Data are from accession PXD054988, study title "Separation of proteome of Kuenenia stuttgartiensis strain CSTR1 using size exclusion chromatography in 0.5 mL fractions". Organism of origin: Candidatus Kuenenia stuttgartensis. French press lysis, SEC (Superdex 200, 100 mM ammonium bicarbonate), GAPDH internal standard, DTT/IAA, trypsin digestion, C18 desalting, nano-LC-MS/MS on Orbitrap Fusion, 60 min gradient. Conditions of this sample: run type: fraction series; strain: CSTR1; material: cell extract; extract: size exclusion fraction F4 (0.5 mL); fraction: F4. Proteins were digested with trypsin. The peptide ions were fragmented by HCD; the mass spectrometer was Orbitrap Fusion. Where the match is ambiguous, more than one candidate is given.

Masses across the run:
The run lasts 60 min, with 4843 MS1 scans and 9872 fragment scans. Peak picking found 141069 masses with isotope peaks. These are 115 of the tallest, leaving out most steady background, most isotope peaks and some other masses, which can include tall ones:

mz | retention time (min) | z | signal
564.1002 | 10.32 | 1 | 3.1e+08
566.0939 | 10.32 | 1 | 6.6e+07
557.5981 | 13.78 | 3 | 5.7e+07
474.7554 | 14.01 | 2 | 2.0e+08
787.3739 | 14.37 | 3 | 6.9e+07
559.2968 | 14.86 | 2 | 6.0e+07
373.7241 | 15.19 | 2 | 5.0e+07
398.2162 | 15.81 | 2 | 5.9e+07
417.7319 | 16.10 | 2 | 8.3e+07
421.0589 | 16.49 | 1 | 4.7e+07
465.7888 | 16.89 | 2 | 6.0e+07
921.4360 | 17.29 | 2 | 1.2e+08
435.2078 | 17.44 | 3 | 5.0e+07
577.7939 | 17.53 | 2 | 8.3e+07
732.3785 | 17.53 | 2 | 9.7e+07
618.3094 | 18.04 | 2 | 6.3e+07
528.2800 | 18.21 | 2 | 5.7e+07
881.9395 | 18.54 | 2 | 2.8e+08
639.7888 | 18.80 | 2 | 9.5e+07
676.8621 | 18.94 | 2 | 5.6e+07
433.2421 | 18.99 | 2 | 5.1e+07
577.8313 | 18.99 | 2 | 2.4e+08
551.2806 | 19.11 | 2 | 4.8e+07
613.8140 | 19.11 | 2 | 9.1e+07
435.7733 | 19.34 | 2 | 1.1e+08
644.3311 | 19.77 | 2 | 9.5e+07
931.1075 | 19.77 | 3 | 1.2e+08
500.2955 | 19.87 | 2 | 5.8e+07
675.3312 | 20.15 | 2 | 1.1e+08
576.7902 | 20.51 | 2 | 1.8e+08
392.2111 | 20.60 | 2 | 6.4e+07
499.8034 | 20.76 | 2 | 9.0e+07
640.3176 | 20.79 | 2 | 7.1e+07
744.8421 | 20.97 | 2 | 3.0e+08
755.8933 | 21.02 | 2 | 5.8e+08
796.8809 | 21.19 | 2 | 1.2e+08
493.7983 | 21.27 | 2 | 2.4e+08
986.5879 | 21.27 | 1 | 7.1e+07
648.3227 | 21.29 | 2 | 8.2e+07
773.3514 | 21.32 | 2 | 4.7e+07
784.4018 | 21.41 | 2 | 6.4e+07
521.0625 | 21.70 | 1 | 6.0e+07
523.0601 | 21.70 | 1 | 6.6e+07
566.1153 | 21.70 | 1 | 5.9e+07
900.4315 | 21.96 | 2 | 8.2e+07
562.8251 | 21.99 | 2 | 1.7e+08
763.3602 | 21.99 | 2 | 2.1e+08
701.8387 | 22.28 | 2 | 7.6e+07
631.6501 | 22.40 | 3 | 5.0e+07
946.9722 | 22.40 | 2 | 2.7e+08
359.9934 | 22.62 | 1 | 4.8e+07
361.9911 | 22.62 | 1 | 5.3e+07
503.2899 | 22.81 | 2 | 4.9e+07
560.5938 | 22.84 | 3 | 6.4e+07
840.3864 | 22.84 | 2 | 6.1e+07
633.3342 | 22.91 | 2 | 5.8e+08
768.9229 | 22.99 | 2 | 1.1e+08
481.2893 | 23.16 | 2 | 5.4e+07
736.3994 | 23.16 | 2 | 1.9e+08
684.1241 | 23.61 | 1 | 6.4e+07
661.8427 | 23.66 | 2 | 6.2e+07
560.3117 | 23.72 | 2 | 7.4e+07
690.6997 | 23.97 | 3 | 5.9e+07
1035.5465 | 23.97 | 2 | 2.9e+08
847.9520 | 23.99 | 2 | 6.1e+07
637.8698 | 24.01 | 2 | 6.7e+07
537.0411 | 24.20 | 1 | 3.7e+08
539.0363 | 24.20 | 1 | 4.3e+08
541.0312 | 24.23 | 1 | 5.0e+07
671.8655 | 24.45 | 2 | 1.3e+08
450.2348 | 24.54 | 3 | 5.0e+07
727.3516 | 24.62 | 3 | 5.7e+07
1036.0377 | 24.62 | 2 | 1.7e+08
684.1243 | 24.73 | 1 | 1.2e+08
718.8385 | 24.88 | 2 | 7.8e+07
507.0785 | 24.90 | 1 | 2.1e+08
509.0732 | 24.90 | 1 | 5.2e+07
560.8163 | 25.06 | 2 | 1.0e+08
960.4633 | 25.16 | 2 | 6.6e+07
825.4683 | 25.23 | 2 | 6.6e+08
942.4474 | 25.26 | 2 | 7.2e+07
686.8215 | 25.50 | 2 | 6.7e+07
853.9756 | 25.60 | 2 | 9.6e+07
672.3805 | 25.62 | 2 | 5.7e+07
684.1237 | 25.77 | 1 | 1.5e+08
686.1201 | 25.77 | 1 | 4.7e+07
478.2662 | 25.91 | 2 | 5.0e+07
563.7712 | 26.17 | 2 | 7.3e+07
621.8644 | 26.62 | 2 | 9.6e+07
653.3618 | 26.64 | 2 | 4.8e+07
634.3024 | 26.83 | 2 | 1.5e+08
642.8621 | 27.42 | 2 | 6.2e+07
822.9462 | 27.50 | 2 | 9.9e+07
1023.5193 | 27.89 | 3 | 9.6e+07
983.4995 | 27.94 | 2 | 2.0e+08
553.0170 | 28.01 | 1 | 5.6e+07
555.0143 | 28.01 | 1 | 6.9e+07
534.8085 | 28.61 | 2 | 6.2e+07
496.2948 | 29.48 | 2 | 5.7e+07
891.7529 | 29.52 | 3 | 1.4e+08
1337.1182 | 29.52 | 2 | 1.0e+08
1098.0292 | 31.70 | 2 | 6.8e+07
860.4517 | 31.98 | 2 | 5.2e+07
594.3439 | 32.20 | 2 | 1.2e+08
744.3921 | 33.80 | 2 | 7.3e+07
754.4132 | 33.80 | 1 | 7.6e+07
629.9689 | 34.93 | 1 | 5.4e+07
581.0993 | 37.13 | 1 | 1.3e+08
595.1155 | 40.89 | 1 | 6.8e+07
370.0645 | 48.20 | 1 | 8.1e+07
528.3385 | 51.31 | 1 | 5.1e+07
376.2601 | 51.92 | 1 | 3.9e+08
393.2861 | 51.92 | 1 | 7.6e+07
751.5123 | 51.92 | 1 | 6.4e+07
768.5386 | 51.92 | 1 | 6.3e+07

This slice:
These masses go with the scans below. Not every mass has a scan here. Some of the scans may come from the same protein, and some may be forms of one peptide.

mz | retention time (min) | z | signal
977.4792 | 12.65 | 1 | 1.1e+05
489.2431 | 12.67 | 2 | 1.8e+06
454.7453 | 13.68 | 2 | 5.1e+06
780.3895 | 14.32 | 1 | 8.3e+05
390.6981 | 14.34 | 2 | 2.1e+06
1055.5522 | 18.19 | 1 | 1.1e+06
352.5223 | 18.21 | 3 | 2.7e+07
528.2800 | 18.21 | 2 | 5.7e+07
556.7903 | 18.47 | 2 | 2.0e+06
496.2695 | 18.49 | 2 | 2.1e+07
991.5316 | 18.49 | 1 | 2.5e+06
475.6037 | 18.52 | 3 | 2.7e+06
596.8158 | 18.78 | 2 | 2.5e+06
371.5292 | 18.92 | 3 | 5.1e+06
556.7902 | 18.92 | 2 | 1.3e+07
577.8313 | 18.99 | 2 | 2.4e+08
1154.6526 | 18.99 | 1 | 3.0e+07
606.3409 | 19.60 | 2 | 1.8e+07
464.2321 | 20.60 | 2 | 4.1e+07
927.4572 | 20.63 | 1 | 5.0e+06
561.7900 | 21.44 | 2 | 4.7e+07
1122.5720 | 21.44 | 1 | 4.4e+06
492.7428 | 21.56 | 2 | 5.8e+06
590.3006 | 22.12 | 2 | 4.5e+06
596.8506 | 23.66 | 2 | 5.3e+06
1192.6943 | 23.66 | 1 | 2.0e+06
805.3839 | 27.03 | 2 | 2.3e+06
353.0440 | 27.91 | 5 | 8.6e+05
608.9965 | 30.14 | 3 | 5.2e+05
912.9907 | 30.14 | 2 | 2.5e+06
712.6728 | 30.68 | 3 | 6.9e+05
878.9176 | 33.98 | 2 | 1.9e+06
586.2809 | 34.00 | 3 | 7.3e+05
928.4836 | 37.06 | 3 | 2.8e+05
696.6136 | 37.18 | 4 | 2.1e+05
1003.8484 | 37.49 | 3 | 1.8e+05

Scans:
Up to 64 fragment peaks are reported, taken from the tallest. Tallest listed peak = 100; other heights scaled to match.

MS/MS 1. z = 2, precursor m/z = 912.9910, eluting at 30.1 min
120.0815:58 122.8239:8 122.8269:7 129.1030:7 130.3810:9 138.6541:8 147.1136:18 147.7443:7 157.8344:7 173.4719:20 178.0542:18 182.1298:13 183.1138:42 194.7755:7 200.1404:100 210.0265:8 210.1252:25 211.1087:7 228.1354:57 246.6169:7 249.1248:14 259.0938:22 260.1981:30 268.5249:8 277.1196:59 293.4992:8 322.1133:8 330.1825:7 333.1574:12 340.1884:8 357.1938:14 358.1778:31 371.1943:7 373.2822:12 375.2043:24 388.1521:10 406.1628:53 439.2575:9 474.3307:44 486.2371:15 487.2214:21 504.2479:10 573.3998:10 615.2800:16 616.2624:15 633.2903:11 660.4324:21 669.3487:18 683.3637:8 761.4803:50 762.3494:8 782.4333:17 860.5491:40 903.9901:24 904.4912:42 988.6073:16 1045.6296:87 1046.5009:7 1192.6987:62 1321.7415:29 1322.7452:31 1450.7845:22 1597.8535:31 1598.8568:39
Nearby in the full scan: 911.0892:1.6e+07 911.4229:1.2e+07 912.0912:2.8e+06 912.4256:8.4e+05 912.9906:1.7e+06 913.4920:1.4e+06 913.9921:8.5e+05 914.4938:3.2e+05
Assignments: 147.1136: y1 +K | 260.1981: y2 +I | 373.2822: y3 +I | 474.3307: y4 +T | 573.3998: y5 +V | 660.4324: y6 +S | 761.4803: y7 +T | 860.5491: y8 +V | 988.6073: y9 +Q | 1045.6296: y10 +G | 1192.6987: y11 +F | 1321.7415: y12 +E | 1450.7845: y13 +E | 1597.8535: y14 +F | 228.1354: b2 +QV | 375.2043: b3 +F | 504.2479: b4 +E | 633.2903: b5 +E | 129.1030: y1-H2O | 210.1252: b2-H2O | 211.1087: b2-NH3 | 357.1938: b3-H2O | 358.1778: b3-NH3 | 486.2371: b4-H2O | 487.2214: b4-NH3 | 615.2800: b5-H2O | 616.2624: b5-NH3 | 762.3494: b6-H2O | 1046.5009: b9-H2O | 200.1404: a2 | 903.9901: p-H2O++ | 249.1248: internal FE-CO | 259.0938: internal EE | 277.1196: internal FE | 333.1574: internal FGQ | 388.1521: internal FEE-H2O | 406.1628: internal FEE | 120.0815: imm. F | 904.4912: p-H2O++ M+1 | 1322.7452: y12 M+1 | 1598.8568: y14 M+1
Peptide call: QVFEEFGQVTSVTIIK, 99%
From: RNA binding protein (rdb1, Q1PYP7, Kuenenia stuttgartiensis)

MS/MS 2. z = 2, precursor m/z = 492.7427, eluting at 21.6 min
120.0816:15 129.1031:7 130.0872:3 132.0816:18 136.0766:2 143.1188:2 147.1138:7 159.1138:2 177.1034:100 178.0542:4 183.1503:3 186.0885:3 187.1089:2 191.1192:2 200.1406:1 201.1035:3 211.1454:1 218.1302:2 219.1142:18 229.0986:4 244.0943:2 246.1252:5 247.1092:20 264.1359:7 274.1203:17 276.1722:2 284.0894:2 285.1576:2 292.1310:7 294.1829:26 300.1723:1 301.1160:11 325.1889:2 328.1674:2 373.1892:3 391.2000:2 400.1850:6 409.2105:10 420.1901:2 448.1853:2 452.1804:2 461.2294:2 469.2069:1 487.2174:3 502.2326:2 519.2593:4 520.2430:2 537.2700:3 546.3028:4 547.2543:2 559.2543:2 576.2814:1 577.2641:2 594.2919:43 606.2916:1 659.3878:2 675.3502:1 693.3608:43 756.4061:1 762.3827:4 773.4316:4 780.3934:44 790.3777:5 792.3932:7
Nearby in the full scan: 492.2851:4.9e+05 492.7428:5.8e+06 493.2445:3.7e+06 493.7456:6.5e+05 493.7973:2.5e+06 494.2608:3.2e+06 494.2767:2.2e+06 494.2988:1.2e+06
Assignments: 147.1138: y1 +K | 294.1829: y2 +F | 409.2105: y3 +D | 537.2700: y4 +Q | 594.2919: y5 +G | 693.3608: y6 +V | 780.3934: y7 +S | 292.1310: b2 +[+57.0215]-FS | 391.2000: b3 +V | 576.2814: b5 +GQ | 129.1031: y1-H2O | 130.0872: y1-NH3 | 276.1722: y2-H2O | 519.2593: y4-H2O | 520.2430: y4-NH3 | 577.2641: y5-NH3 | 675.3502: y6-H2O | 762.3827: y7-H2O | 274.1203: b2-H2O | 373.1892: b3-H2O | 559.2543: b5-NH3 | 177.1034: a1 | 264.1359: a2 | 159.1138: internal SV-CO | 186.0885: internal GQ | 187.1089: internal SV | 244.0943: internal QD | 285.1576: internal VGQ | 301.1160: internal GQD | 400.1850: internal VGQD | 448.1853: internal GQDF | 120.0816: imm. F
Peptide call: [+57.0215]-FSVGQDFK, 80%
From: DNA-binding protein HU-alpha (hup, Q1Q4Q2, Kuenenia stuttgartiensis), if the peptide is right

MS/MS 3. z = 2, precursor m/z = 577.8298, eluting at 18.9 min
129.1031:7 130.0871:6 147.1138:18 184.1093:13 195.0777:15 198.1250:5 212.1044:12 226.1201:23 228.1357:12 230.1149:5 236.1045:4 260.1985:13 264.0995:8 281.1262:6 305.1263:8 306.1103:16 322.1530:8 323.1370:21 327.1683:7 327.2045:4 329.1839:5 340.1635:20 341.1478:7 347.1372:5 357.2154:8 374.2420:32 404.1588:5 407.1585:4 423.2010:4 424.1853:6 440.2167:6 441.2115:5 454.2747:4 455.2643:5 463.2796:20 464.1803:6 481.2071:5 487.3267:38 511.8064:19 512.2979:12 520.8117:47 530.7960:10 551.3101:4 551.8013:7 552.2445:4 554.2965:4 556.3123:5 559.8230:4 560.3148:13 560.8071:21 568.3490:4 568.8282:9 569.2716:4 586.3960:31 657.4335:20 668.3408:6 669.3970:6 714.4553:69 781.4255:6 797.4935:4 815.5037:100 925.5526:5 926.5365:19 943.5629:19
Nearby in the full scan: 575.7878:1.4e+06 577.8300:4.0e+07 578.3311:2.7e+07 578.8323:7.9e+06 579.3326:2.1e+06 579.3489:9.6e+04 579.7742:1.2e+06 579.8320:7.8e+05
Assignments: 147.1138: y1 +K | 260.1985: y2 +I | 374.2420: y3 +N | 487.3267: y4 +I | 586.3960: y5 +V | 657.4335: y6 +A | 714.4553: y7 +G | 815.5037: y8 +T | 943.5629: y9 +Q | 520.8117: y10++ +P | 212.1044: b2 +NP | 340.1635: b3 +Q | 441.2115: b4 +T | 569.2716: b6 +GA | 668.3408: b7 +V | 781.4255: b8 +I | 129.1031: y1-H2O | 130.0871: y1-NH3 | 357.2154: y3-NH3 | 797.4935: y8-H2O | 925.5526: y9-H2O | 926.5365: y9-NH3 | 463.2796: y9-H2O++ | 511.8064: y10-H2O++ | 512.2979: y10-NH3++ | 195.0777: b2-NH3 | 322.1530: b3-H2O | 323.1370: b3-NH3 | 423.2010: b4-H2O | 424.1853: b4-NH3 | 481.2071: b5-NH3 | 552.2445: b6-NH3 | 184.1093: a2 | 568.8282: p-H2O++ | 198.1250: internal PQ-CO | 226.1201: internal PQ | 228.1357: internal IN | 230.1149: internal QT | 327.1683: internal PQT | 327.2045: internal VIN | 329.1839: internal TGAV | 554.2965: internal PQTGAV
Peptide call: NPQTGAVINIK, 99%
From: DNA-binding protein HU-alpha (hup, Q1Q4Q2, Kuenenia stuttgartiensis)

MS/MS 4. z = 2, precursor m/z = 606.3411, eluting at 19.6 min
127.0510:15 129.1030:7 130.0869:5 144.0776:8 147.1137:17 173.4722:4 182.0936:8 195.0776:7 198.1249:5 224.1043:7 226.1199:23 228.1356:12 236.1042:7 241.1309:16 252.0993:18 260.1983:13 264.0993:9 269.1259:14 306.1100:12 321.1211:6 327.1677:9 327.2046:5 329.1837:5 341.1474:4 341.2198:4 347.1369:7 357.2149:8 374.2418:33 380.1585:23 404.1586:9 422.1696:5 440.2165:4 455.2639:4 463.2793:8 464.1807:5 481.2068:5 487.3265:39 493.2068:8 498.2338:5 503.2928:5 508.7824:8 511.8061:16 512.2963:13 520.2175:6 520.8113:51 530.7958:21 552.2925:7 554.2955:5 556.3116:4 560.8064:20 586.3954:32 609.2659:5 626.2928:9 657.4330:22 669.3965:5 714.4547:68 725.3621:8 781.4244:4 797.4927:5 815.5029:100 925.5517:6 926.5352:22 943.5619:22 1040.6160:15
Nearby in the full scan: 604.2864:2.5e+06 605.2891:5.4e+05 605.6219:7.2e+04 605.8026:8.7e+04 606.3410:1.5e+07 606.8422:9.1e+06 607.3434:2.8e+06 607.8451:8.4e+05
Relative to scan 3, the neutral mass is about 57.02 Da heavier. Shared peaks include that scan's y3, y4, y5, y6, y7, y8, y9 and y10++. Moved by the same mass: scan 3's b2 to 269.1259, b4 to 498.2338, b6 to 626.2928, b7 to 725.3621.
Assignments: 147.1137: y1 +K | 260.1983: y2 +I | 374.2418: y3 +N | 487.3265: y4 +I | 586.3954: y5 +V | 657.4330: y6 +A | 714.4547: y7 +G | 815.5029: y8 +T | 943.5619: y9 +Q | 1040.6160: y10 +P | 520.8113: y10++ | 269.1259: b2 +[+57.0215]-NP | 498.2338: b4 +QT | 626.2928: b6 +GA | 725.3621: b7 +V | 129.1030: y1-H2O | 130.0869: y1-NH3 | 357.2149: y3-NH3 | 797.4927: y8-H2O | 925.5517: y9-H2O | 926.5352: y9-NH3 | 463.2793: y9-H2O++ | 511.8061: y10-H2O++ | 512.2963: y10-NH3++ | 252.0993: b2-NH3 | 380.1585: b3-NH3 | 481.2068: b4-NH3 | 609.2659: b6-NH3 | 144.0776: a1 | 241.1309: a2 | 198.1249: internal PQ-CO | 226.1199: internal PQ | 228.1356: internal IN | 327.1677: internal PQT | 327.2046: internal VIN | 329.1837: internal TGAV | 341.2198: internal INI | 554.2955: internal PQTGAV
Peptide call: [+57.0215]-NPQTGAVINIK, 60%
From: DNA-binding protein HU-alpha (hup, Q1Q4Q2, Kuenenia stuttgartiensis), if the peptide is right

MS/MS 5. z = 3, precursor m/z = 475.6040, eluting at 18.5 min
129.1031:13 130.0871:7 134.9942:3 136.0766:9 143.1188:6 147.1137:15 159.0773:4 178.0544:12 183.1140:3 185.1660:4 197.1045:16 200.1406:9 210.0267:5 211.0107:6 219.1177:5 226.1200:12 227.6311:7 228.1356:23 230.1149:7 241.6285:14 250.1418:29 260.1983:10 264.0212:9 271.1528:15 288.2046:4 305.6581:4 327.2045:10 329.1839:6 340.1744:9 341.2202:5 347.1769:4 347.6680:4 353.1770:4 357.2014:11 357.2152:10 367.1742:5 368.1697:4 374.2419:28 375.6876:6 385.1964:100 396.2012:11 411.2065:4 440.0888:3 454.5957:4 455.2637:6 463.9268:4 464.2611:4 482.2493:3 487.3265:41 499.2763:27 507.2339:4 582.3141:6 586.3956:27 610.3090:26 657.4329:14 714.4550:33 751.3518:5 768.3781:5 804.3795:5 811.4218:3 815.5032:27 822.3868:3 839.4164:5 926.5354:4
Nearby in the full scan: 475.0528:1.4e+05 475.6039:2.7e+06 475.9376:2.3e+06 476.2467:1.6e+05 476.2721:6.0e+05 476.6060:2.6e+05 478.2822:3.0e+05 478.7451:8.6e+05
Compared with scan 3, this peptide measures about 270.15 Da heavier. The peaks in common include that scan's y1, y2, y3, y4, y5, y6, y7 and y8. Moved by the same mass: scan 3's b2 to 482.2493 (b4 here), b3 to 610.3090 (b5 here), b6 to 839.4164 (b8 here).
Assignments: 147.1137: y1 +K | 260.1983: y2 +I | 374.2419: y3 +N | 487.3265: y4 +I | 586.3956: y5 +V | 657.4329: y6 +A | 714.4550: y7 +G | 815.5032: y8 +T | 271.1528: b2 +[+57.0215]-GR | 385.1964: b3 +N | 482.2493: b4 +P | 241.6285: b4++ | 610.3090: b5 +Q | 305.6581: b5++ | 768.3781: b7 +TG | 839.4164: b8 +A | 129.1031: y1-H2O | 130.0871: y1-NH3 | 357.2152: y3-NH3 | 926.5354: y9-NH3 | 368.1697: b3-NH3 | 347.1769: b6-H2O++ | 347.6680: b6-NH3++ | 751.3518: b7-NH3 | 375.6876: b7-H2O++ | 822.3868: b8-NH3 | 411.2065: b8-H2O++ | 357.2014: a3 | 582.3141: a5 | 811.4218: a8 | 159.0773: internal TG | 200.1406: internal IN-CO | 226.1200: internal PQ | 228.1356: internal IN | 230.1149: internal QT | 327.2045: internal VIN | 329.1839: internal TGAV | 341.2202: internal INI
Peptide call: [+57.0215]-GRNPQTGAVINIK, 75%
From: DNA-binding protein HU-alpha (hup, Q1Q4Q2, Kuenenia stuttgartiensis), if the peptide is right

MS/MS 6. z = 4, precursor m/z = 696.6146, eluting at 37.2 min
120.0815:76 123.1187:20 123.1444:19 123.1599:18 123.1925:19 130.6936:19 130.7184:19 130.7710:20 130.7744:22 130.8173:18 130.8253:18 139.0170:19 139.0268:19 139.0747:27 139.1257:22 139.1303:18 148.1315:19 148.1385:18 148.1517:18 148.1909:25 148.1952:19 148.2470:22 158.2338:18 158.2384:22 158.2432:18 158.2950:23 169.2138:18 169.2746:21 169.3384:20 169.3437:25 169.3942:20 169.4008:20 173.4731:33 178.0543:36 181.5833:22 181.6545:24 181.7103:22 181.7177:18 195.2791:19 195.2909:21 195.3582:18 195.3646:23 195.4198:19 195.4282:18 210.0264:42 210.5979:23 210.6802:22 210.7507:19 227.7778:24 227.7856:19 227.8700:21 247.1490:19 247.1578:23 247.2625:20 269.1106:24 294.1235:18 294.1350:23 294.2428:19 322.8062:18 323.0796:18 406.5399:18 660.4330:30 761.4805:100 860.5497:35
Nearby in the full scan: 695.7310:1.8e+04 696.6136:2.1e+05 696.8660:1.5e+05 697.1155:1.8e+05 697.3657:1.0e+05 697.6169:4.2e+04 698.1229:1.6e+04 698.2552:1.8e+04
Compared with scan 1, this peptide measures about 958.46 Da heavier. Shared peaks include that scan's y6, y7 and y8.
Assignments: 660.4330: y6 | 761.4805: y7 +T | 860.5497: y8 +V | 120.0815: imm. F
Peptide call: QTTEEELKQVFEEFGQVTSVTIIK, 60%
From: RNA binding protein (rdb1, Q1PYP7, Kuenenia stuttgartiensis), if the peptide is right

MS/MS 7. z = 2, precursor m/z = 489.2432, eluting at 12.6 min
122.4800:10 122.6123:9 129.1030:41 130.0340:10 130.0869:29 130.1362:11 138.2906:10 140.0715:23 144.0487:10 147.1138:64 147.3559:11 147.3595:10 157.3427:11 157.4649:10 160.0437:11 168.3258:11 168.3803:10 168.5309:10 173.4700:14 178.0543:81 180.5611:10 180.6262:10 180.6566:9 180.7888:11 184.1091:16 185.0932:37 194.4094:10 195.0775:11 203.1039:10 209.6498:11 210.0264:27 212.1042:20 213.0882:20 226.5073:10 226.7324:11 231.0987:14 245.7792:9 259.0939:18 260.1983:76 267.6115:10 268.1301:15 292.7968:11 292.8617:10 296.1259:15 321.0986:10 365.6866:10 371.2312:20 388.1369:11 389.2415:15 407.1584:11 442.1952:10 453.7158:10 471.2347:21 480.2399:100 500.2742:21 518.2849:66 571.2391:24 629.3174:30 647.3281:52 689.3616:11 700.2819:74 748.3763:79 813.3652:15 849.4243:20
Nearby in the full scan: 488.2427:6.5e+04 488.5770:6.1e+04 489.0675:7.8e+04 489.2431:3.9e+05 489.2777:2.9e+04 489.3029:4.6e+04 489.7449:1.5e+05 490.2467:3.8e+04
Assignments: 147.1138: y1 +K | 260.1983: y2 +L | 389.2415: y3 +E | 518.2849: y4 +E | 647.3281: y5 +E | 748.3763: y6 +T | 849.4243: y7 +T | 129.1030: y1-H2O | 130.0869: y1-NH3 | 371.2312: y3-H2O | 500.2742: y4-H2O | 629.3174: y5-H2O | 365.6866: y6-H2O++ | 212.1042: b2-H2O | 213.0882: b2-NH3 | 442.1952: b4-H2O | 571.2391: b5-H2O | 700.2819: b6-H2O | 813.3652: b7-H2O | 480.2399: p-H2O++ | 185.0932: internal TT-H2O | 203.1039: internal TT | 231.0987: internal TE | 259.0939: internal EE | 388.1369: internal EEE
Peptide call: QTTEEELK, 99%
From: RNA binding protein (rdb1, Q1PYP7, Kuenenia stuttgartiensis)

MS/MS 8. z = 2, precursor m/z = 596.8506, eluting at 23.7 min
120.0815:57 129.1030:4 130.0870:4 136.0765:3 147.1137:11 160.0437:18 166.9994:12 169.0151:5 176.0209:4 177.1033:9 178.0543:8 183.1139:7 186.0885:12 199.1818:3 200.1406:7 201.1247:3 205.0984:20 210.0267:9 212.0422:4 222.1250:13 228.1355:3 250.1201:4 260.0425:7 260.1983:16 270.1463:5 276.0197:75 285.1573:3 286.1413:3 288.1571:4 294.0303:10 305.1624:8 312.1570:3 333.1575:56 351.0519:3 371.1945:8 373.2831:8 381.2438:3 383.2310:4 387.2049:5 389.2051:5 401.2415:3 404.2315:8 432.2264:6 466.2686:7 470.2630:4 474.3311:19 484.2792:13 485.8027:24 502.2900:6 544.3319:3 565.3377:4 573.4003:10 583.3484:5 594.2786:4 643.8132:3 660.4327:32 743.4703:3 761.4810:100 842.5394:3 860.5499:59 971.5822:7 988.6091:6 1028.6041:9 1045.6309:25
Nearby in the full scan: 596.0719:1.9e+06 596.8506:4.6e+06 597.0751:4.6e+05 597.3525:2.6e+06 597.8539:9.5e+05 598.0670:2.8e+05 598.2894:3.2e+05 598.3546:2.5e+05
Relative to scan 1, the neutral mass is about 632.28 Da lighter. Recurring here: scan 1's y3, y4, y5, y6, y7, y8, y9 and y10.
Assignments: 147.1137: y1 +K | 260.1983: y2 +I | 373.2831: y3 +I | 474.3311: y4 +T | 573.4003: y5 +V | 660.4327: y6 +S | 761.4810: y7 +T | 381.2438: y7++ | 860.5499: y8 +V | 988.6091: y9 +Q | 1045.6309: y10 +G | 205.0984: b2 +FG | 333.1575: b3 +Q | 432.2264: b4 +V | 129.1030: y1-H2O | 130.0870: y1-NH3 | 743.4703: y7-H2O | 842.5394: y8-H2O | 971.5822: y9-NH3 | 485.8027: y9-H2O++ | 1028.6041: y10-NH3 | 177.1033: a2 | 305.1624: a3 | 404.2315: a4 | 183.1139: internal VT-H2O | 186.0885: internal GQ | 200.1406: internal QV-CO | 201.1247: internal VT | 228.1355: internal QV | 270.1463: internal VTS-H2O | 285.1573: internal GQV | 288.1571: internal VTS | 389.2051: internal TSVT | 401.2415: internal SVTI | 120.0815: imm. F
Peptide call: FGQVTSVTIIK, 99%
From: RNA binding protein (rdb1, Q1PYP7, Kuenenia stuttgartiensis)

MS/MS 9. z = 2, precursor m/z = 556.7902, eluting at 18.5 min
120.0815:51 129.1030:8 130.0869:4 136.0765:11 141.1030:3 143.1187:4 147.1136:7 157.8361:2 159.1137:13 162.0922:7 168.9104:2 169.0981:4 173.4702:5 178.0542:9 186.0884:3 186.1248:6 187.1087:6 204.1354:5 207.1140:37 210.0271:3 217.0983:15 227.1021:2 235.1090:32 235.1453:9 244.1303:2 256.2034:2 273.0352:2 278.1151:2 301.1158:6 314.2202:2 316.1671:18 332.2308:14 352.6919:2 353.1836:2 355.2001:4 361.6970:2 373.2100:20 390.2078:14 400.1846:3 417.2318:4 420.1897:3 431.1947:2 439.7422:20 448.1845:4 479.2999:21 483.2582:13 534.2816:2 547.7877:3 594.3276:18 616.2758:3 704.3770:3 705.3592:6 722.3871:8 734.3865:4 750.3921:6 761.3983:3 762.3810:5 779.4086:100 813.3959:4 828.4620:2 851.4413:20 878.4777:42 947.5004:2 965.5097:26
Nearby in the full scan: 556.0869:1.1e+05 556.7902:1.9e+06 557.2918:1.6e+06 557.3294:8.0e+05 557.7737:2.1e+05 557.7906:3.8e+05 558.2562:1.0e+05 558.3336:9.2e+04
Assignments: 147.1136: y1 +K | 332.2308: y2 +K[+57.0215] | 479.2999: y3 +F | 594.3276: y4 +D | 722.3871: y5 +Q | 361.6970: y5++ | 779.4086: y6 +G | 390.2078: y6++ | 878.4777: y7 +V | 439.7422: y7++ | 965.5097: y8 +S | 483.2582: y8++ | 235.1090: b2 +FS | 129.1030: y1-H2O | 130.0869: y1-NH3 | 314.2202: y2-H2O | 704.3770: y5-H2O | 705.3592: y5-NH3 | 352.6919: y5-H2O++ | 353.1836: y5-NH3++ | 761.3983: y6-H2O | 762.3810: y6-NH3 | 947.5004: y8-H2O | 217.0983: b2-H2O | 316.1671: b3-H2O | 616.2758: b6-H2O | 207.1140: a2 | 547.7877: p-H2O++ | 159.1137: internal SV-CO | 169.0981: internal SV-H2O | 186.0884: internal GQ | 187.1087: internal SV | 244.1303: internal SVG | 301.1158: internal GQD | 400.1846: internal VGQD | 448.1845: internal GQDF | 120.0815: imm. F
Peptide call: FSVGQDFK[+57.0215]K, 60%; else FSVGQDFKK[+57.0215], 15%
The peaks do not settle the modification site.
From: DNA-binding protein HU-alpha (hup, Q1Q4Q2, Kuenenia stuttgartiensis), if the peptide is right

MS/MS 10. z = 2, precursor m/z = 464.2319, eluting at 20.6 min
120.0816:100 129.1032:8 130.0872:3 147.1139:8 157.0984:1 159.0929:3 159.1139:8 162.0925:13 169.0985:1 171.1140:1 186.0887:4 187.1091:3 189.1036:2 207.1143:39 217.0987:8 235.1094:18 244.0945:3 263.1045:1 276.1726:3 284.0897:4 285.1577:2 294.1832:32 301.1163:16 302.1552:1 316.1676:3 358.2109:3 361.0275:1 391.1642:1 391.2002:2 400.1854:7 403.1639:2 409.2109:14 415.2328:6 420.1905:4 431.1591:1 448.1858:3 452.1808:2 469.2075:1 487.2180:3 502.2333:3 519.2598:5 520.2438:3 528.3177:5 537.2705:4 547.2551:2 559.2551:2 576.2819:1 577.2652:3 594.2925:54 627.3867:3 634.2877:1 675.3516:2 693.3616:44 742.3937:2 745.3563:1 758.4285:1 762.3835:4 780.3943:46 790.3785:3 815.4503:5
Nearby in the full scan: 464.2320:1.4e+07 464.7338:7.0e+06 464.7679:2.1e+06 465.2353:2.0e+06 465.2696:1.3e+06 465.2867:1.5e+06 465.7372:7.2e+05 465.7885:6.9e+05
Assignments: 147.1139: y1 +K | 294.1832: y2 +F | 409.2109: y3 +D | 537.2705: y4 +Q | 594.2925: y5 +G | 693.3616: y6 +V | 780.3943: y7 +S | 235.1094: b2 +FS | 391.2002: b4 +VG | 519.2598: b5 +Q | 634.2877: b6 +D | 129.1032: y1-H2O | 130.0872: y1-NH3 | 276.1726: y2-H2O | 520.2438: y4-NH3 | 576.2819: y5-H2O | 577.2652: y5-NH3 | 675.3516: y6-H2O | 762.3835: y7-H2O | 217.0987: b2-H2O | 316.1676: b3-H2O | 502.2333: b5-NH3 | 207.1143: a2 | 157.0984: internal VG | 159.1139: internal SV-CO | 169.0985: internal SV-H2O | 186.0887: internal GQ | 187.1091: internal SV | 244.0945: internal QD | 263.1045: internal DF | 285.1577: internal VGQ | 301.1163: internal GQD | 391.1642: internal QDF | 400.1854: internal VGQD | 448.1858: internal GQDF | 120.0816: imm. F
Peptide call: FSVGQDFK, 99%
From: DNA-binding protein HU-alpha (hup, Q1Q4Q2, Kuenenia stuttgartiensis)

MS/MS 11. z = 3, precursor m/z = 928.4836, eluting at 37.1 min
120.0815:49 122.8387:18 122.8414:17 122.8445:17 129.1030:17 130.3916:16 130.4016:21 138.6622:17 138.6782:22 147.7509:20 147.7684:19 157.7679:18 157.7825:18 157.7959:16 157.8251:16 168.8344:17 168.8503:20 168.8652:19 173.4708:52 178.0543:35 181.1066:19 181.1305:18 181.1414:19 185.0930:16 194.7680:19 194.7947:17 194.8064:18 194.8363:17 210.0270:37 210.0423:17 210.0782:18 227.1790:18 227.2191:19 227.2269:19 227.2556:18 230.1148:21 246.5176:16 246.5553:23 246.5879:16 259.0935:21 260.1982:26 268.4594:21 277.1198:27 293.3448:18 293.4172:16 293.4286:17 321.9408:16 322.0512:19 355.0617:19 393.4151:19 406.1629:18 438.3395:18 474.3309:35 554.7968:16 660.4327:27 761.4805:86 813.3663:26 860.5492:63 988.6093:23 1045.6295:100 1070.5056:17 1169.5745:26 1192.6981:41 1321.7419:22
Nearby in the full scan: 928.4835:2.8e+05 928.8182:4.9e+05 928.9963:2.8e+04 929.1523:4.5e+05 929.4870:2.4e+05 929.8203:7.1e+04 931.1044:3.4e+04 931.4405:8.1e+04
Relative to scan 1, this peptide measures about 958.46 Da heavier. Recurring here: that scan's y4, y6, y7, y8, y9, y10, y11 and y12.
Assignments: 260.1982: y2 +IK | 474.3309: y4 +TI | 660.4327: y6 +SV | 761.4805: y7 +T | 860.5492: y8 +V | 988.6093: y9 +Q | 1045.6295: y10 +G | 1192.6981: y11 +F | 1321.7419: y12 +E | 230.1148: b2 +QT | 129.1030: y1-H2O | 813.3663: b7-H2O | 1070.5056: b9-NH3 | 1169.5745: b10-NH3 | 406.1629: internal FEE | 120.0815: imm. F
Peptide call: QTTEEELKQVFEEFGQVTSVTIIK, 90%
From: RNA binding protein (rdb1, Q1PYP7, Kuenenia stuttgartiensis)

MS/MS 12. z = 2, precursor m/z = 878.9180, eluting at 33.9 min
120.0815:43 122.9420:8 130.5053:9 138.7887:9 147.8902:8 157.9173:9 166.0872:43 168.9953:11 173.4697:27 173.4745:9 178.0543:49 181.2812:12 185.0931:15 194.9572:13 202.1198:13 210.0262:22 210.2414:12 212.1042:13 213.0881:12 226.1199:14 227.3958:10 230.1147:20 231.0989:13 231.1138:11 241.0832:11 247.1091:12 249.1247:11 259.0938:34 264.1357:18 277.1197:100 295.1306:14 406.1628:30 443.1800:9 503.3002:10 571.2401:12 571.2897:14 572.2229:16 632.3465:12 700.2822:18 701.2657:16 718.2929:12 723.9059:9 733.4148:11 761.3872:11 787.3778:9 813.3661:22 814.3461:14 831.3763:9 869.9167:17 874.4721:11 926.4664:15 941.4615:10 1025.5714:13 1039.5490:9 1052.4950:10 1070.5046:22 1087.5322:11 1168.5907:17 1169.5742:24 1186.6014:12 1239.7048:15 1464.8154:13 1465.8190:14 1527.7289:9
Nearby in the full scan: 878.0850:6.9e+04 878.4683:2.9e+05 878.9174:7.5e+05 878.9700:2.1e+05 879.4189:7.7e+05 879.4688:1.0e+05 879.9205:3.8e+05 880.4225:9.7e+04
Relative to scan 7, the neutral mass is about 779.35 Da heavier. Moved by the same mass: scan 7's y1 to 926.4664 (y7 here), y2 to 1039.5490 (y8 here), y3 to 1168.5907 (y9 here), y6 to 1527.7289 (y12 here).
Assignments: 166.0872: y1 +F | 295.1306: y2 +E | 571.2401: y4 +FE | 926.4664: y7 +KQV | 1039.5490: y8 +L | 1168.5907: y9 +E | 1527.7289: y12 +TEE | 230.1147: b2 +QT | 718.2929: b6 | 831.3763: b7 +L | 1087.5322: b9 +KQ | 1186.6014: b10 +V | 277.1197: y2-H2O | 406.1628: y3-H2O | 212.1042: b2-H2O | 213.0881: b2-NH3 | 443.1800: b4-NH3 | 572.2229: b5-NH3 | 700.2822: b6-H2O | 701.2657: b6-NH3 | 813.3661: b7-H2O | 814.3461: b7-NH3 | 941.4615: b8-H2O | 1070.5046: b9-NH3 | 1169.5742: b10-NH3 | 787.3778: b13-H2O++ | 202.1198: a2 | 869.9167: p-H2O++ | 231.0989: internal TE | 241.0832: internal EE-H2O | 259.0938: internal EE | 503.3002: internal KQVF | 120.0815: imm. F
Peptide call: QTTEEELKQVFEEF, 99%
From: RNA binding protein (rdb1, Q1PYP7, Kuenenia stuttgartiensis)

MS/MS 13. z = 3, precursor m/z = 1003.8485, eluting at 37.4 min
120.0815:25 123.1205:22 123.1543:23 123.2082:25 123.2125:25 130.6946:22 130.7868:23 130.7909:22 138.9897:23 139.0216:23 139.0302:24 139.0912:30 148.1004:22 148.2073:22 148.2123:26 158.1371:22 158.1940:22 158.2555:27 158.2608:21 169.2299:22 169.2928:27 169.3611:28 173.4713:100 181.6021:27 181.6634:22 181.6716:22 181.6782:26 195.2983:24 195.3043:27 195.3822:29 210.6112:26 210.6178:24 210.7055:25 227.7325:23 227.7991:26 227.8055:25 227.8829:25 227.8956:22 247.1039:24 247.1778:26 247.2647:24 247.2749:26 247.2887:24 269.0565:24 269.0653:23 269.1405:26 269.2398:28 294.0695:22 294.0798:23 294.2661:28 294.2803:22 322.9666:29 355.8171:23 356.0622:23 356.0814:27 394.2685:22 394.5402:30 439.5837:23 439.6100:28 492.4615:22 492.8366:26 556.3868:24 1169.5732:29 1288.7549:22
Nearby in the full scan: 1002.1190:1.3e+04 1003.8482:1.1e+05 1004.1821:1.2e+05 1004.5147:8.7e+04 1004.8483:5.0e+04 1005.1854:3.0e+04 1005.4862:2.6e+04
Assignments: 1288.7549: y12 | 1169.5732: b10 | 120.0815: imm. F
Peptide call: [-17.0265]-QTTEEELKQVFEEFGQVTSVTIIKDK, 55%
From: RNA binding protein (rdb1, Q1PYP7, Kuenenia stuttgartiensis), if the peptide is right

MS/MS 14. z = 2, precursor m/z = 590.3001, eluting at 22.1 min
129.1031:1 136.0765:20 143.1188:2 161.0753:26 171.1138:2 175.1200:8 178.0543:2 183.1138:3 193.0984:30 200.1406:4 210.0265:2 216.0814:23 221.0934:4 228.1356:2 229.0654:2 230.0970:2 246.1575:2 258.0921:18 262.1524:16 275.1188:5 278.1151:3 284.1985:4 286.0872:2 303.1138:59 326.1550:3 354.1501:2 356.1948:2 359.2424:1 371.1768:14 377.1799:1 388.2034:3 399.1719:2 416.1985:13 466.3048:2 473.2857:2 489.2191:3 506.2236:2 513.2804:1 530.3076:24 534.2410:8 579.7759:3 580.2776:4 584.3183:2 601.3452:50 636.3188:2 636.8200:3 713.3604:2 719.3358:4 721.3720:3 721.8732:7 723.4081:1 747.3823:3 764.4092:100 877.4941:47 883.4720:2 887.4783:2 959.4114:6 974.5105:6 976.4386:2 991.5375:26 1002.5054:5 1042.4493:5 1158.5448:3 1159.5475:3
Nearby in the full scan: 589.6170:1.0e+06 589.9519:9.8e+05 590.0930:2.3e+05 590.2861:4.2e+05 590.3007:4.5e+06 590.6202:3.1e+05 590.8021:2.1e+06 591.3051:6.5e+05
Assignments: 175.1200: y1 +R | 246.1575: y2 +A | 359.2424: y3 +L | 473.2857: y4 +N | 530.3076: y5 +G | 601.3452: y6 +A | 764.4092: y7 +Y | 877.4941: y8 +I | 991.5375: y9 +N | 303.1138: b2 +[+57.0215]-MN | 416.1985: b3 +I | 513.2804: y5-NH3 | 584.3183: y6-NH3 | 747.3823: y7-NH3 | 974.5105: y9-NH3 | 286.0872: b2-NH3 | 399.1719: b3-NH3 | 161.0753: a1 | 275.1188: a2 | 388.2034: a3 | 200.1406: internal NI-CO | 228.1356: internal NI | 356.1948: internal AGNL | 136.0765: imm. Y
Peptide call: [+57.0215]-MNIYAGNLAR, 85%
From: RNA binding protein (rdb1, Q1PYP7, Kuenenia stuttgartiensis)

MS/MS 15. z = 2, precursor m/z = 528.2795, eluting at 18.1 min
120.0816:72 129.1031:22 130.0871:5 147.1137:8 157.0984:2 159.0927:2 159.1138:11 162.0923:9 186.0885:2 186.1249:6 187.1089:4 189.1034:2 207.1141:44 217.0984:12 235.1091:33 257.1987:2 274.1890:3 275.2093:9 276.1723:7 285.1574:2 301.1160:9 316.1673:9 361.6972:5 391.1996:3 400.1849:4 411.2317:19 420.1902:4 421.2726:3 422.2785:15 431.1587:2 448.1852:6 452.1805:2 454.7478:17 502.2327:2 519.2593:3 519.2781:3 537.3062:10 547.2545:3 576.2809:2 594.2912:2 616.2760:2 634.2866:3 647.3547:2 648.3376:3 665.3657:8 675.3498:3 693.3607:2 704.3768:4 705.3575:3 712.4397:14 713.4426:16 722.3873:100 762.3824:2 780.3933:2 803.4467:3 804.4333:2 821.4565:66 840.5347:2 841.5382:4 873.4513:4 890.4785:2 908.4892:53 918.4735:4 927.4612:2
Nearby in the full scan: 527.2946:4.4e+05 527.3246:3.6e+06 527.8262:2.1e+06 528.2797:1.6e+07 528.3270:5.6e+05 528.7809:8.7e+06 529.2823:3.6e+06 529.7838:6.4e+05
Relative to scan 10, this peptide measures about 128.10 Da heavier. The peaks in common include that scan's b2, b4, b5, b6 and y1. Shifted by that mass: scan 10's y2 to 422.2785 (y3 here), y3 to 537.3062 (y4 here), y4 to 665.3657 (y5 here), y5 to 722.3873 (y6 here), y6 to 821.4565 (y7 here).
Assignments: 147.1137: y1 +K | 275.2093: y2 +K | 422.2785: y3 +F | 537.3062: y4 +D | 665.3657: y5 +Q | 722.3873: y6 +G | 361.6972: y6++ | 821.4565: y7 +V | 411.2317: y7++ | 908.4892: y8 +S | 454.7478: y8++ | 235.1091: b2 +FS | 391.1996: b4 +VG | 519.2593: b5 +Q | 634.2866: b6 +D | 129.1031: y1-H2O | 130.0871: y1-NH3 | 257.1987: y2-H2O | 647.3547: y5-H2O | 648.3376: y5-NH3 | 704.3768: y6-H2O | 705.3575: y6-NH3 | 803.4467: y7-H2O | 804.4333: y7-NH3 | 890.4785: y8-H2O | 217.0984: b2-H2O | 316.1673: b3-H2O | 502.2327: b5-NH3 | 616.2760: b6-H2O | 207.1141: a2 | 519.2781: p-H2O++ | 157.0984: internal VG | 159.1138: internal SV-CO | 186.0885: internal GQ | 187.1089: internal SV | 276.1723: internal FK | 285.1574: internal VGQ | 301.1160: internal GQD | 400.1849: internal VGQD | 448.1852: internal GQDF | 120.0816: imm. F
Peptide call: FSVGQDFKK, 99%
From: DNA-binding protein HU-alpha (hup, Q1Q4Q2, Kuenenia stuttgartiensis)

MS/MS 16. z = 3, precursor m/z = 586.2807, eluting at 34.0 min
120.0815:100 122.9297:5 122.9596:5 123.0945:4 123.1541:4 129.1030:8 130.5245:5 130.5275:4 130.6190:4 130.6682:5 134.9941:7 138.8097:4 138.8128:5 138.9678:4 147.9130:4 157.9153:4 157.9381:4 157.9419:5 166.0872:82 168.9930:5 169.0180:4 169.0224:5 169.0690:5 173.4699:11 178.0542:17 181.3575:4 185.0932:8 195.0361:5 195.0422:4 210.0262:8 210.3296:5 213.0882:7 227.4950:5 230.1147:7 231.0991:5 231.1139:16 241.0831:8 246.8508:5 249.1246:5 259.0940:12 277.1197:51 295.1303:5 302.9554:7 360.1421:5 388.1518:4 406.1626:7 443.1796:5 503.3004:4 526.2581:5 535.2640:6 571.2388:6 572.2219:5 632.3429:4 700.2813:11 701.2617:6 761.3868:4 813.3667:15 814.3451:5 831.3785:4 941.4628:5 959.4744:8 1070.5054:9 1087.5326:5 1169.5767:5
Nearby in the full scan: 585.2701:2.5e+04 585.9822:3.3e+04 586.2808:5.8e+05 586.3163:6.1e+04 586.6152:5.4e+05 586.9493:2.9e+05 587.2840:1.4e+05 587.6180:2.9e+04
The same neutral mass as scan 12, at another charge and at about the same time. Recurring here: that scan's b2, b7, b9, y1, y2 and y4.
Assignments: 166.0872: y1 +F | 295.1303: y2 +E | 571.2388: y4 +FE | 230.1147: b2 +QT | 831.3785: b7 | 959.4744: b8 +K | 1087.5326: b9 +Q | 277.1197: y2-H2O | 406.1626: y3-H2O | 213.0882: b2-NH3 | 443.1796: b4-NH3 | 572.2219: b5-NH3 | 700.2813: b6-H2O | 701.2617: b6-NH3 | 813.3667: b7-H2O | 814.3451: b7-NH3 | 941.4628: b8-H2O | 1070.5054: b9-NH3 | 535.2640: b9-H2O++ | 1169.5767: b10-NH3 | 231.0991: internal TE | 241.0831: internal EE-H2O | 259.0940: internal EE | 360.1421: internal TEE | 503.3004: internal KQVF | 120.0815: imm. F
Peptide call: QTTEEELKQVFEEF, 99%
From: RNA binding protein (rdb1, Q1PYP7, Kuenenia stuttgartiensis)

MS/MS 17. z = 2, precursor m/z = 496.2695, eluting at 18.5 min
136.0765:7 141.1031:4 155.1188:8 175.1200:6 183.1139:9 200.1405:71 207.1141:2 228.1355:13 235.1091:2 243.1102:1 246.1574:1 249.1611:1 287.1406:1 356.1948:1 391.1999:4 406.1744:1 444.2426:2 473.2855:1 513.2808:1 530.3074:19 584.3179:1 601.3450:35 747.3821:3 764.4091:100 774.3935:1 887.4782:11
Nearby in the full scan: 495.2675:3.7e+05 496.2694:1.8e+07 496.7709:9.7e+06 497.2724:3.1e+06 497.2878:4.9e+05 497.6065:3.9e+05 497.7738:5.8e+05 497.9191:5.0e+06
Compared with scan 14, the neutral mass is about 188.06 Da lighter. Recurring here: scan 14's y1, y2, y4, y5, y6 and y7. Moved by the same mass: that scan's b3 to 228.1355 (b2 here).
Assignments: 175.1200: y1 +R | 246.1574: y2 +A | 473.2855: y4 +NL | 530.3074: y5 +G | 601.3450: y6 +A | 764.4091: y7 +Y | 228.1355: b2 +NI | 391.1999: b3 +Y | 513.2808: y5-NH3 | 584.3179: y6-NH3 | 747.3821: y7-NH3 | 200.1405: a2 | 207.1141: internal YA-CO | 235.1091: internal YA | 243.1102: internal AGN | 356.1948: internal AGNL | 406.1744: internal YAGN | 136.0765: imm. Y
Peptide call: NIYAGNLAR, 99%
From: RNA binding protein (rdb1, Q1PYP7, Kuenenia stuttgartiensis)

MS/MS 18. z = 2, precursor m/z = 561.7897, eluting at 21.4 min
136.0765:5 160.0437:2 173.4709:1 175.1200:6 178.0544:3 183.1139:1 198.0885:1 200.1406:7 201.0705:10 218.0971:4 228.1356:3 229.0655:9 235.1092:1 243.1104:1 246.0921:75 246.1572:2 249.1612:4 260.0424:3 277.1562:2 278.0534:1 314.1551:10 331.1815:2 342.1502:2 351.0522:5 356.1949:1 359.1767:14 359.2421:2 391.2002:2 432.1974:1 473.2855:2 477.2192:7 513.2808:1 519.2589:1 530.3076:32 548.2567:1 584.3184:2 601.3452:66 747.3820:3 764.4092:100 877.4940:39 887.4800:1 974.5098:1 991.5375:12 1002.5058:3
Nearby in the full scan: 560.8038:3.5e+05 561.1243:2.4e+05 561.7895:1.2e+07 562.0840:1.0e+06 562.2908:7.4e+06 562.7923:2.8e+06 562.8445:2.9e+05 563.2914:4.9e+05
Relative to scan 14, this peptide measures about 57.02 Da lighter. The peaks in common include that scan's y2, y3, y4, y5, y6, y7, y8 and y9. Shifted by that mass: scan 14's b2 to 246.0921, b3 to 359.1767.
Assignments: 175.1200: y1 +R | 246.1572: y2 +A | 359.2421: y3 +L | 473.2855: y4 +N | 530.3076: y5 +G | 601.3452: y6 +A | 764.4092: y7 +Y | 877.4940: y8 +I | 991.5375: y9 +N | 246.0921: b2 +MN | 359.1767: b3 +I | 513.2808: y5-NH3 | 584.3184: y6-NH3 | 747.3820: y7-NH3 | 974.5098: y9-NH3 | 229.0655: b2-NH3 | 342.1502: b3-NH3 | 218.0971: a2 | 331.1815: a3 | 200.1406: internal NI-CO | 228.1356: internal NI | 235.1092: internal YA | 243.1104: internal AGN | 249.1612: internal IY-CO | 277.1562: internal IY | 356.1949: internal AGNL | 391.2002: internal NIY | 136.0765: imm. Y
Peptide call: MNIYAGNLAR, 99%
From: RNA binding protein (rdb1, Q1PYP7, Kuenenia stuttgartiensis)

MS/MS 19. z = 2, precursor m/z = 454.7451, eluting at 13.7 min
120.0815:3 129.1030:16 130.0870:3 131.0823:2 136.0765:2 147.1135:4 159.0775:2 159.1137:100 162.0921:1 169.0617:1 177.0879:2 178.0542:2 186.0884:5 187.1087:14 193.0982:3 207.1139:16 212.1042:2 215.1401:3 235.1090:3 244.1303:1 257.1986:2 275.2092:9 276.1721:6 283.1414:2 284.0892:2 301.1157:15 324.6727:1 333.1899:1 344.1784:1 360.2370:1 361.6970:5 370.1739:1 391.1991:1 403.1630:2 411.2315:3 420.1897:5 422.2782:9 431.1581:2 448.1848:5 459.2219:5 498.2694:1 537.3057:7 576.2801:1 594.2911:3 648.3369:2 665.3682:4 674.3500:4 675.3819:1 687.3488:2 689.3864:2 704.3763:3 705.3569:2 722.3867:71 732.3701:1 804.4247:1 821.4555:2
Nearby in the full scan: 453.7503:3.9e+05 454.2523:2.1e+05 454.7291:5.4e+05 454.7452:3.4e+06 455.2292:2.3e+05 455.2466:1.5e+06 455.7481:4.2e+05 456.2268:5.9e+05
Relative to scan 15, the neutral mass is about 147.07 Da lighter. The peaks in common include that scan's y2, y3, y4, y5, y6, y6++, y7 and y7++. Shifted by that mass: that scan's b4 to 244.1303 (b3 here).
Assignments: 147.1135: y1 +K | 275.2092: y2 +K | 422.2782: y3 +F | 537.3057: y4 +D | 665.3682: y5 +Q | 333.1899: y5++ | 722.3867: y6 +G | 361.6970: y6++ | 821.4555: y7 +V | 411.2315: y7++ | 187.1087: b2 +SV | 244.1303: b3 +G | 129.1030: y1-H2O | 130.0870: y1-NH3 | 257.1986: y2-H2O | 648.3369: y5-NH3 | 324.6727: y5-NH3++ | 704.3763: y6-H2O | 705.3569: y6-NH3 | 804.4247: y7-NH3 | 159.1137: a2 | 186.0884: internal GQ | 276.1721: internal FK | 301.1157: internal GQD | 391.1991: internal DFK | 448.1848: internal GQDF | 120.0815: imm. F
Peptide call: SVGQDFKK, 99%
From: DNA-binding protein HU-alpha (hup, Q1Q4Q2, Kuenenia stuttgartiensis)

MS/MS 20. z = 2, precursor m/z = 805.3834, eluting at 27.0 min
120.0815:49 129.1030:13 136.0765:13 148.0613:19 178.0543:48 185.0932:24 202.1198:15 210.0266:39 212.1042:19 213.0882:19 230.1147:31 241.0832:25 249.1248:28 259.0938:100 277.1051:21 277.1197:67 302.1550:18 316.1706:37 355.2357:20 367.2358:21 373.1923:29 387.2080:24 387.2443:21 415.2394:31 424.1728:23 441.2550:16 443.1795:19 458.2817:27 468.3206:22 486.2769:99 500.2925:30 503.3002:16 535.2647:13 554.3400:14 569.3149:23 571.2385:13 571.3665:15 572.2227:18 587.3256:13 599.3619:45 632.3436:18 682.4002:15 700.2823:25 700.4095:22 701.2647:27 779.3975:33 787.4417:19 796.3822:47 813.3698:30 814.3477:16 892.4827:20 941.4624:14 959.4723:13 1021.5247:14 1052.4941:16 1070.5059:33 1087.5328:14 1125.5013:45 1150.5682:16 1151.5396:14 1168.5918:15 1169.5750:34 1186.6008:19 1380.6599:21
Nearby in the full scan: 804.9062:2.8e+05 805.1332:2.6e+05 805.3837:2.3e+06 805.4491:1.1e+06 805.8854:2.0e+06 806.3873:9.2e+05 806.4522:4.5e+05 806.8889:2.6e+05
Relative to scan 16, the neutral mass is about 147.07 Da lighter. Shared peaks include scan 16's b2, b8 and b9. Moved by the same mass: that scan's y2 to 148.0613 (y1 here), y4 to 424.1728 (y3 here).
Assignments: 148.0613: y1 +E | 277.1051: y2 +E | 424.1728: y3 +F | 779.3975: y6 +KQV | 892.4827: y7 +L | 1021.5247: y8 +E | 1150.5682: y9 +E | 1380.6599: y11 +TE | 230.1147: b2 +QT | 959.4723: b8 | 1087.5328: b9 +Q | 1186.6008: b10 +V | 259.0938: y2-H2O | 212.1042: b2-H2O | 213.0882: b2-NH3 | 443.1795: b4-NH3 | 571.2385: b5-H2O | 572.2227: b5-NH3 | 700.2823: b6-H2O | 701.2647: b6-NH3 | 813.3698: b7-H2O | 814.3477: b7-NH3 | 941.4624: b8-H2O | 1070.5059: b9-NH3 | 535.2647: b9-H2O++ | 1168.5918: b10-H2O | 1169.5750: b10-NH3 | 202.1198: a2 | 796.3822: p-H2O++ | 249.1248: internal FE-CO | 277.1197: internal FE | 503.3002: internal KQVF | 120.0815: imm. F
Peptide call: QTTEEELKQVFEE, 99%
From: RNA binding protein (rdb1, Q1PYP7, Kuenenia stuttgartiensis)

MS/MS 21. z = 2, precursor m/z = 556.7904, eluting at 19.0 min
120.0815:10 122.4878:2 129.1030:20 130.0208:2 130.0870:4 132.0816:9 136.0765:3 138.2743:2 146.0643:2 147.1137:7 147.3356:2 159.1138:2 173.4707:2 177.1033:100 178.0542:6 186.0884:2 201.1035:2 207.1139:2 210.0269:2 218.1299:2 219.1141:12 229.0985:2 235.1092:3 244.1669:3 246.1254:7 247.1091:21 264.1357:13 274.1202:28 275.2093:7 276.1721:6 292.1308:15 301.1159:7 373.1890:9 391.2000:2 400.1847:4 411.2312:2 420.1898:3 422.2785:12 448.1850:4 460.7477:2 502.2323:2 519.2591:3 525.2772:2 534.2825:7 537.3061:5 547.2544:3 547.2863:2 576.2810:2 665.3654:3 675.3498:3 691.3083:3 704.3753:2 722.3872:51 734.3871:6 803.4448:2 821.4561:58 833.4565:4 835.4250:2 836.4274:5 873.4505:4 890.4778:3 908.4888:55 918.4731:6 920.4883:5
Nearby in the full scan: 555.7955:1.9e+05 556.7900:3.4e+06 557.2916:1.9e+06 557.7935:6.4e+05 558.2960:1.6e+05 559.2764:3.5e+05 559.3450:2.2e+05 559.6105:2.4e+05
Relative to scan 15, this peptide measures about 57.02 Da heavier. The peaks in common include that scan's y2, y3, y4, y5, y6, y7, y7++ and y8. Shifted by that mass: that scan's b2 to 292.1308, b5 to 576.2810, b6 to 691.3083.
Assignments: 147.1137: y1 +K | 275.2093: y2 +K | 422.2785: y3 +F | 537.3061: y4 +D | 665.3654: y5 +Q | 722.3872: y6 +G | 821.4561: y7 +V | 411.2312: y7++ | 908.4888: y8 +S | 292.1308: b2 +[+57.0215]-FS | 391.2000: b3 +V | 576.2810: b5 +GQ | 691.3083: b6 +D | 129.1030: y1-H2O | 130.0870: y1-NH3 | 704.3753: y6-H2O | 803.4448: y7-H2O | 890.4778: y8-H2O | 274.1202: b2-H2O | 373.1890: b3-H2O | 177.1033: a1 | 264.1357: a2 | 186.0884: internal GQ | 276.1721: internal FK | 301.1159: internal GQD | 400.1847: internal VGQD | 448.1850: internal GQDF | 519.2591: internal QDFK | 120.0815: imm. F
Peptide call: [+57.0215]-FSVGQDFKK, 75%
From: DNA-binding protein HU-alpha (hup, Q1Q4Q2, Kuenenia stuttgartiensis), if the peptide is right

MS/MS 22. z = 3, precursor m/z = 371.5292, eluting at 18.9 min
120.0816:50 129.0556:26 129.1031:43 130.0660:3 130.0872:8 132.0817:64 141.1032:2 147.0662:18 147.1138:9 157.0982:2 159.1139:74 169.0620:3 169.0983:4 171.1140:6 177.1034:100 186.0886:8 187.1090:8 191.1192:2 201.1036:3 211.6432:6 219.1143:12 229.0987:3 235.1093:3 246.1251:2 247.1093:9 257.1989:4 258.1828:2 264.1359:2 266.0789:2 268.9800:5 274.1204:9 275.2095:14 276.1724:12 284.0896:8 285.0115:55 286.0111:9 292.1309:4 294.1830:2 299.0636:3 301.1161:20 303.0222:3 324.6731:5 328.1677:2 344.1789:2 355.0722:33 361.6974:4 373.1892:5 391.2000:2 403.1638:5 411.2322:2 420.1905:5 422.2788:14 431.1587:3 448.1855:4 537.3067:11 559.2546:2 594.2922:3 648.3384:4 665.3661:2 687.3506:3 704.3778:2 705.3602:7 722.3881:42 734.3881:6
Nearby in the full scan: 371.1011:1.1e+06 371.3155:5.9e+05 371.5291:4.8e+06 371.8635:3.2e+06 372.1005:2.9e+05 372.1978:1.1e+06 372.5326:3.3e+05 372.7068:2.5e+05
Relative to scan 15, the neutral mass is about 57.02 Da heavier. Shared peaks include that scan's y1, y2, y3, y4, y5, y6, y6++ and y7++. Shifted by that mass: scan 15's b2 to 292.1309.
Assignments: 147.1138: y1 +K | 275.2095: y2 +K | 422.2788: y3 +F | 211.6432: y3++ | 537.3067: y4 +D | 665.3661: y5 +Q | 722.3881: y6 +G | 361.6974: y6++ | 411.2322: y7++ +V | 292.1309: b2 +[+57.0215]-FS | 391.2000: b3 +V | 129.1031: y1-H2O | 130.0872: y1-NH3 | 257.1989: y2-H2O | 258.1828: y2-NH3 | 648.3384: y5-NH3 | 324.6731: y5-NH3++ | 704.3778: y6-H2O | 705.3602: y6-NH3 | 274.1204: b2-H2O | 373.1892: b3-H2O | 559.2546: b5-NH3 | 177.1034: a1 | 264.1359: a2 | 301.1161: internal GQD | 448.1855: internal GQDF | 120.0816: imm. F
Peptide call: [+57.0215]-FSVGQDFKK, 65%
From: DNA-binding protein HU-alpha (hup, Q1Q4Q2, Kuenenia stuttgartiensis), if the peptide is right

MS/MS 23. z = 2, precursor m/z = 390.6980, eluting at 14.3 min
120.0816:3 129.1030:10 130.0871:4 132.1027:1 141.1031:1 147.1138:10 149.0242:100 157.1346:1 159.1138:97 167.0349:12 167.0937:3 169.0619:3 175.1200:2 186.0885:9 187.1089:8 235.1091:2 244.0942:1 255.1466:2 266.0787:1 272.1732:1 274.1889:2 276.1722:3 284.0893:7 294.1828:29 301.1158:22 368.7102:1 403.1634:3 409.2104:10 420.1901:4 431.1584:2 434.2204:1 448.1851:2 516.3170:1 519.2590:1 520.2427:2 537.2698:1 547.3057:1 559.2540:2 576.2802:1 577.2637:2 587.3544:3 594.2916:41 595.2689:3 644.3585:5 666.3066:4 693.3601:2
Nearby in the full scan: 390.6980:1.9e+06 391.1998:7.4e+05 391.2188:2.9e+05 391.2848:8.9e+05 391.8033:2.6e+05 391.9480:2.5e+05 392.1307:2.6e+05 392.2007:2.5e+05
Compared with scan 19, the neutral mass is about 128.09 Da lighter. Shared peaks include that scan's b2 and y1. Moved by the same mass: scan 19's y3 to 294.1828 (y2 here), y4 to 409.2104 (y3 here), y5 to 537.2698 (y4 here), y6 to 594.2916 (y5 here), y7 to 693.3601 (y6 here).
Assignments: 147.1138: y1 +K | 294.1828: y2 +F | 409.2104: y3 +D | 537.2698: y4 +Q | 594.2916: y5 +G | 693.3601: y6 +V | 187.1089: b2 +SV | 129.1030: y1-H2O | 130.0871: y1-NH3 | 276.1722: y2-H2O | 519.2590: y4-H2O | 520.2427: y4-NH3 | 576.2802: y5-H2O | 577.2637: y5-NH3 | 159.1138: a2 | 186.0885: internal GQ | 244.0942: internal QD | 301.1158: internal GQD | 448.1851: internal GQDF | 120.0816: imm. F
Peptide call: SVGQDFK, 99%
From: DNA-binding protein HU-alpha (hup, Q1Q4Q2, Kuenenia stuttgartiensis)

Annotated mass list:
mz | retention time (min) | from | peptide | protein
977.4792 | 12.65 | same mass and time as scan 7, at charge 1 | QTTEEELK | rdb1
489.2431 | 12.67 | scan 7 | QTTEEELK | rdb1
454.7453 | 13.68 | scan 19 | SVGQDFKK | hup
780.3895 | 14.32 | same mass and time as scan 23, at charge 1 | SVGQDFK | hup
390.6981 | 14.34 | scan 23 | SVGQDFK | hup
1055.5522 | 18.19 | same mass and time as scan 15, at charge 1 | FSVGQDFKK | hup
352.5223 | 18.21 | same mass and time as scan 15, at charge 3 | FSVGQDFKK | hup
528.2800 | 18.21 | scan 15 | FSVGQDFKK | hup
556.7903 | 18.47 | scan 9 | FSVGQDFK[+57.0215]K (uncertain) | hup, if the peptide is right
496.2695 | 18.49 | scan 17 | NIYAGNLAR | rdb1
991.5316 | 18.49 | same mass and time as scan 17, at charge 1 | NIYAGNLAR | rdb1
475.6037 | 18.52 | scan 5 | [+57.0215]-GRNPQTGAVINIK (uncertain) | hup, if the peptide is right
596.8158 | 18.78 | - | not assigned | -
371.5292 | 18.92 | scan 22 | [+57.0215]-FSVGQDFKK (uncertain) | hup, if the peptide is right
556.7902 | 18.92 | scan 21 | [+57.0215]-FSVGQDFKK (uncertain) | hup, if the peptide is right
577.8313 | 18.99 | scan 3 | NPQTGAVINIK | hup
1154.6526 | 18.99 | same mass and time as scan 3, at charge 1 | NPQTGAVINIK | hup
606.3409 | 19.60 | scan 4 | [+57.0215]-NPQTGAVINIK (uncertain) | hup, if the peptide is right
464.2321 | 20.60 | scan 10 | FSVGQDFK | hup
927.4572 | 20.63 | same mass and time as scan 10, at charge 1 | FSVGQDFK | hup
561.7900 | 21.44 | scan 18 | MNIYAGNLAR | rdb1
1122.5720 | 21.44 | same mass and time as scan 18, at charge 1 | MNIYAGNLAR | rdb1
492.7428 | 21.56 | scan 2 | [+57.0215]-FSVGQDFK (uncertain) | hup, if the peptide is right
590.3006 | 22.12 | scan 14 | [+57.0215]-MNIYAGNLAR | rdb1
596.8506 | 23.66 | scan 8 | FGQVTSVTIIK | rdb1
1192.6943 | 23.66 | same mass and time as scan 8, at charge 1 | FGQVTSVTIIK | rdb1
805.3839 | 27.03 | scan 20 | QTTEEELKQVFEE | rdb1
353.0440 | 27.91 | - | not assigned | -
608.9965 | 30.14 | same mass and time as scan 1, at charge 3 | QVFEEFGQVTSVTIIK | rdb1
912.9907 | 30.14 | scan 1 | QVFEEFGQVTSVTIIK | rdb1
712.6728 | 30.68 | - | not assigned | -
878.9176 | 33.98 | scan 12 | QTTEEELKQVFEEF | rdb1
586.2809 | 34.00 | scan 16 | QTTEEELKQVFEEF | rdb1
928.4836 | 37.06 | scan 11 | QTTEEELKQVFEEFGQVTSVTIIK | rdb1
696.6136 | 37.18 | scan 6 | QTTEEELKQVFEEFGQVTSVTIIK (uncertain) | rdb1, if the peptide is right
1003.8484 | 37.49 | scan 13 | [-17.0265]-QTTEEELKQVFEEFGQVTSVTIIKDK (uncertain) | rdb1, if the peptide is right

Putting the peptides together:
- Scans 1, 7, 8, 11, 12, 14, 16, 17, 18 and 20: 8 peptides of RNA binding protein (rdb1, Q1PYP7, Kuenenia stuttgartiensis). These scans cover residues 1-34 of its 126 residues. Scans 6 and 13 may belong here too.
- Scans 3, 10, 15, 19 and 23: 5 peptides of DNA-binding protein HU-alpha (hup, Q1Q4Q2, Kuenenia stuttgartiensis). These scans cover residues 62-72 and 79-87 of its 103 residues. Scans 2, 4, 5, 9, 21 and 22 may belong here too.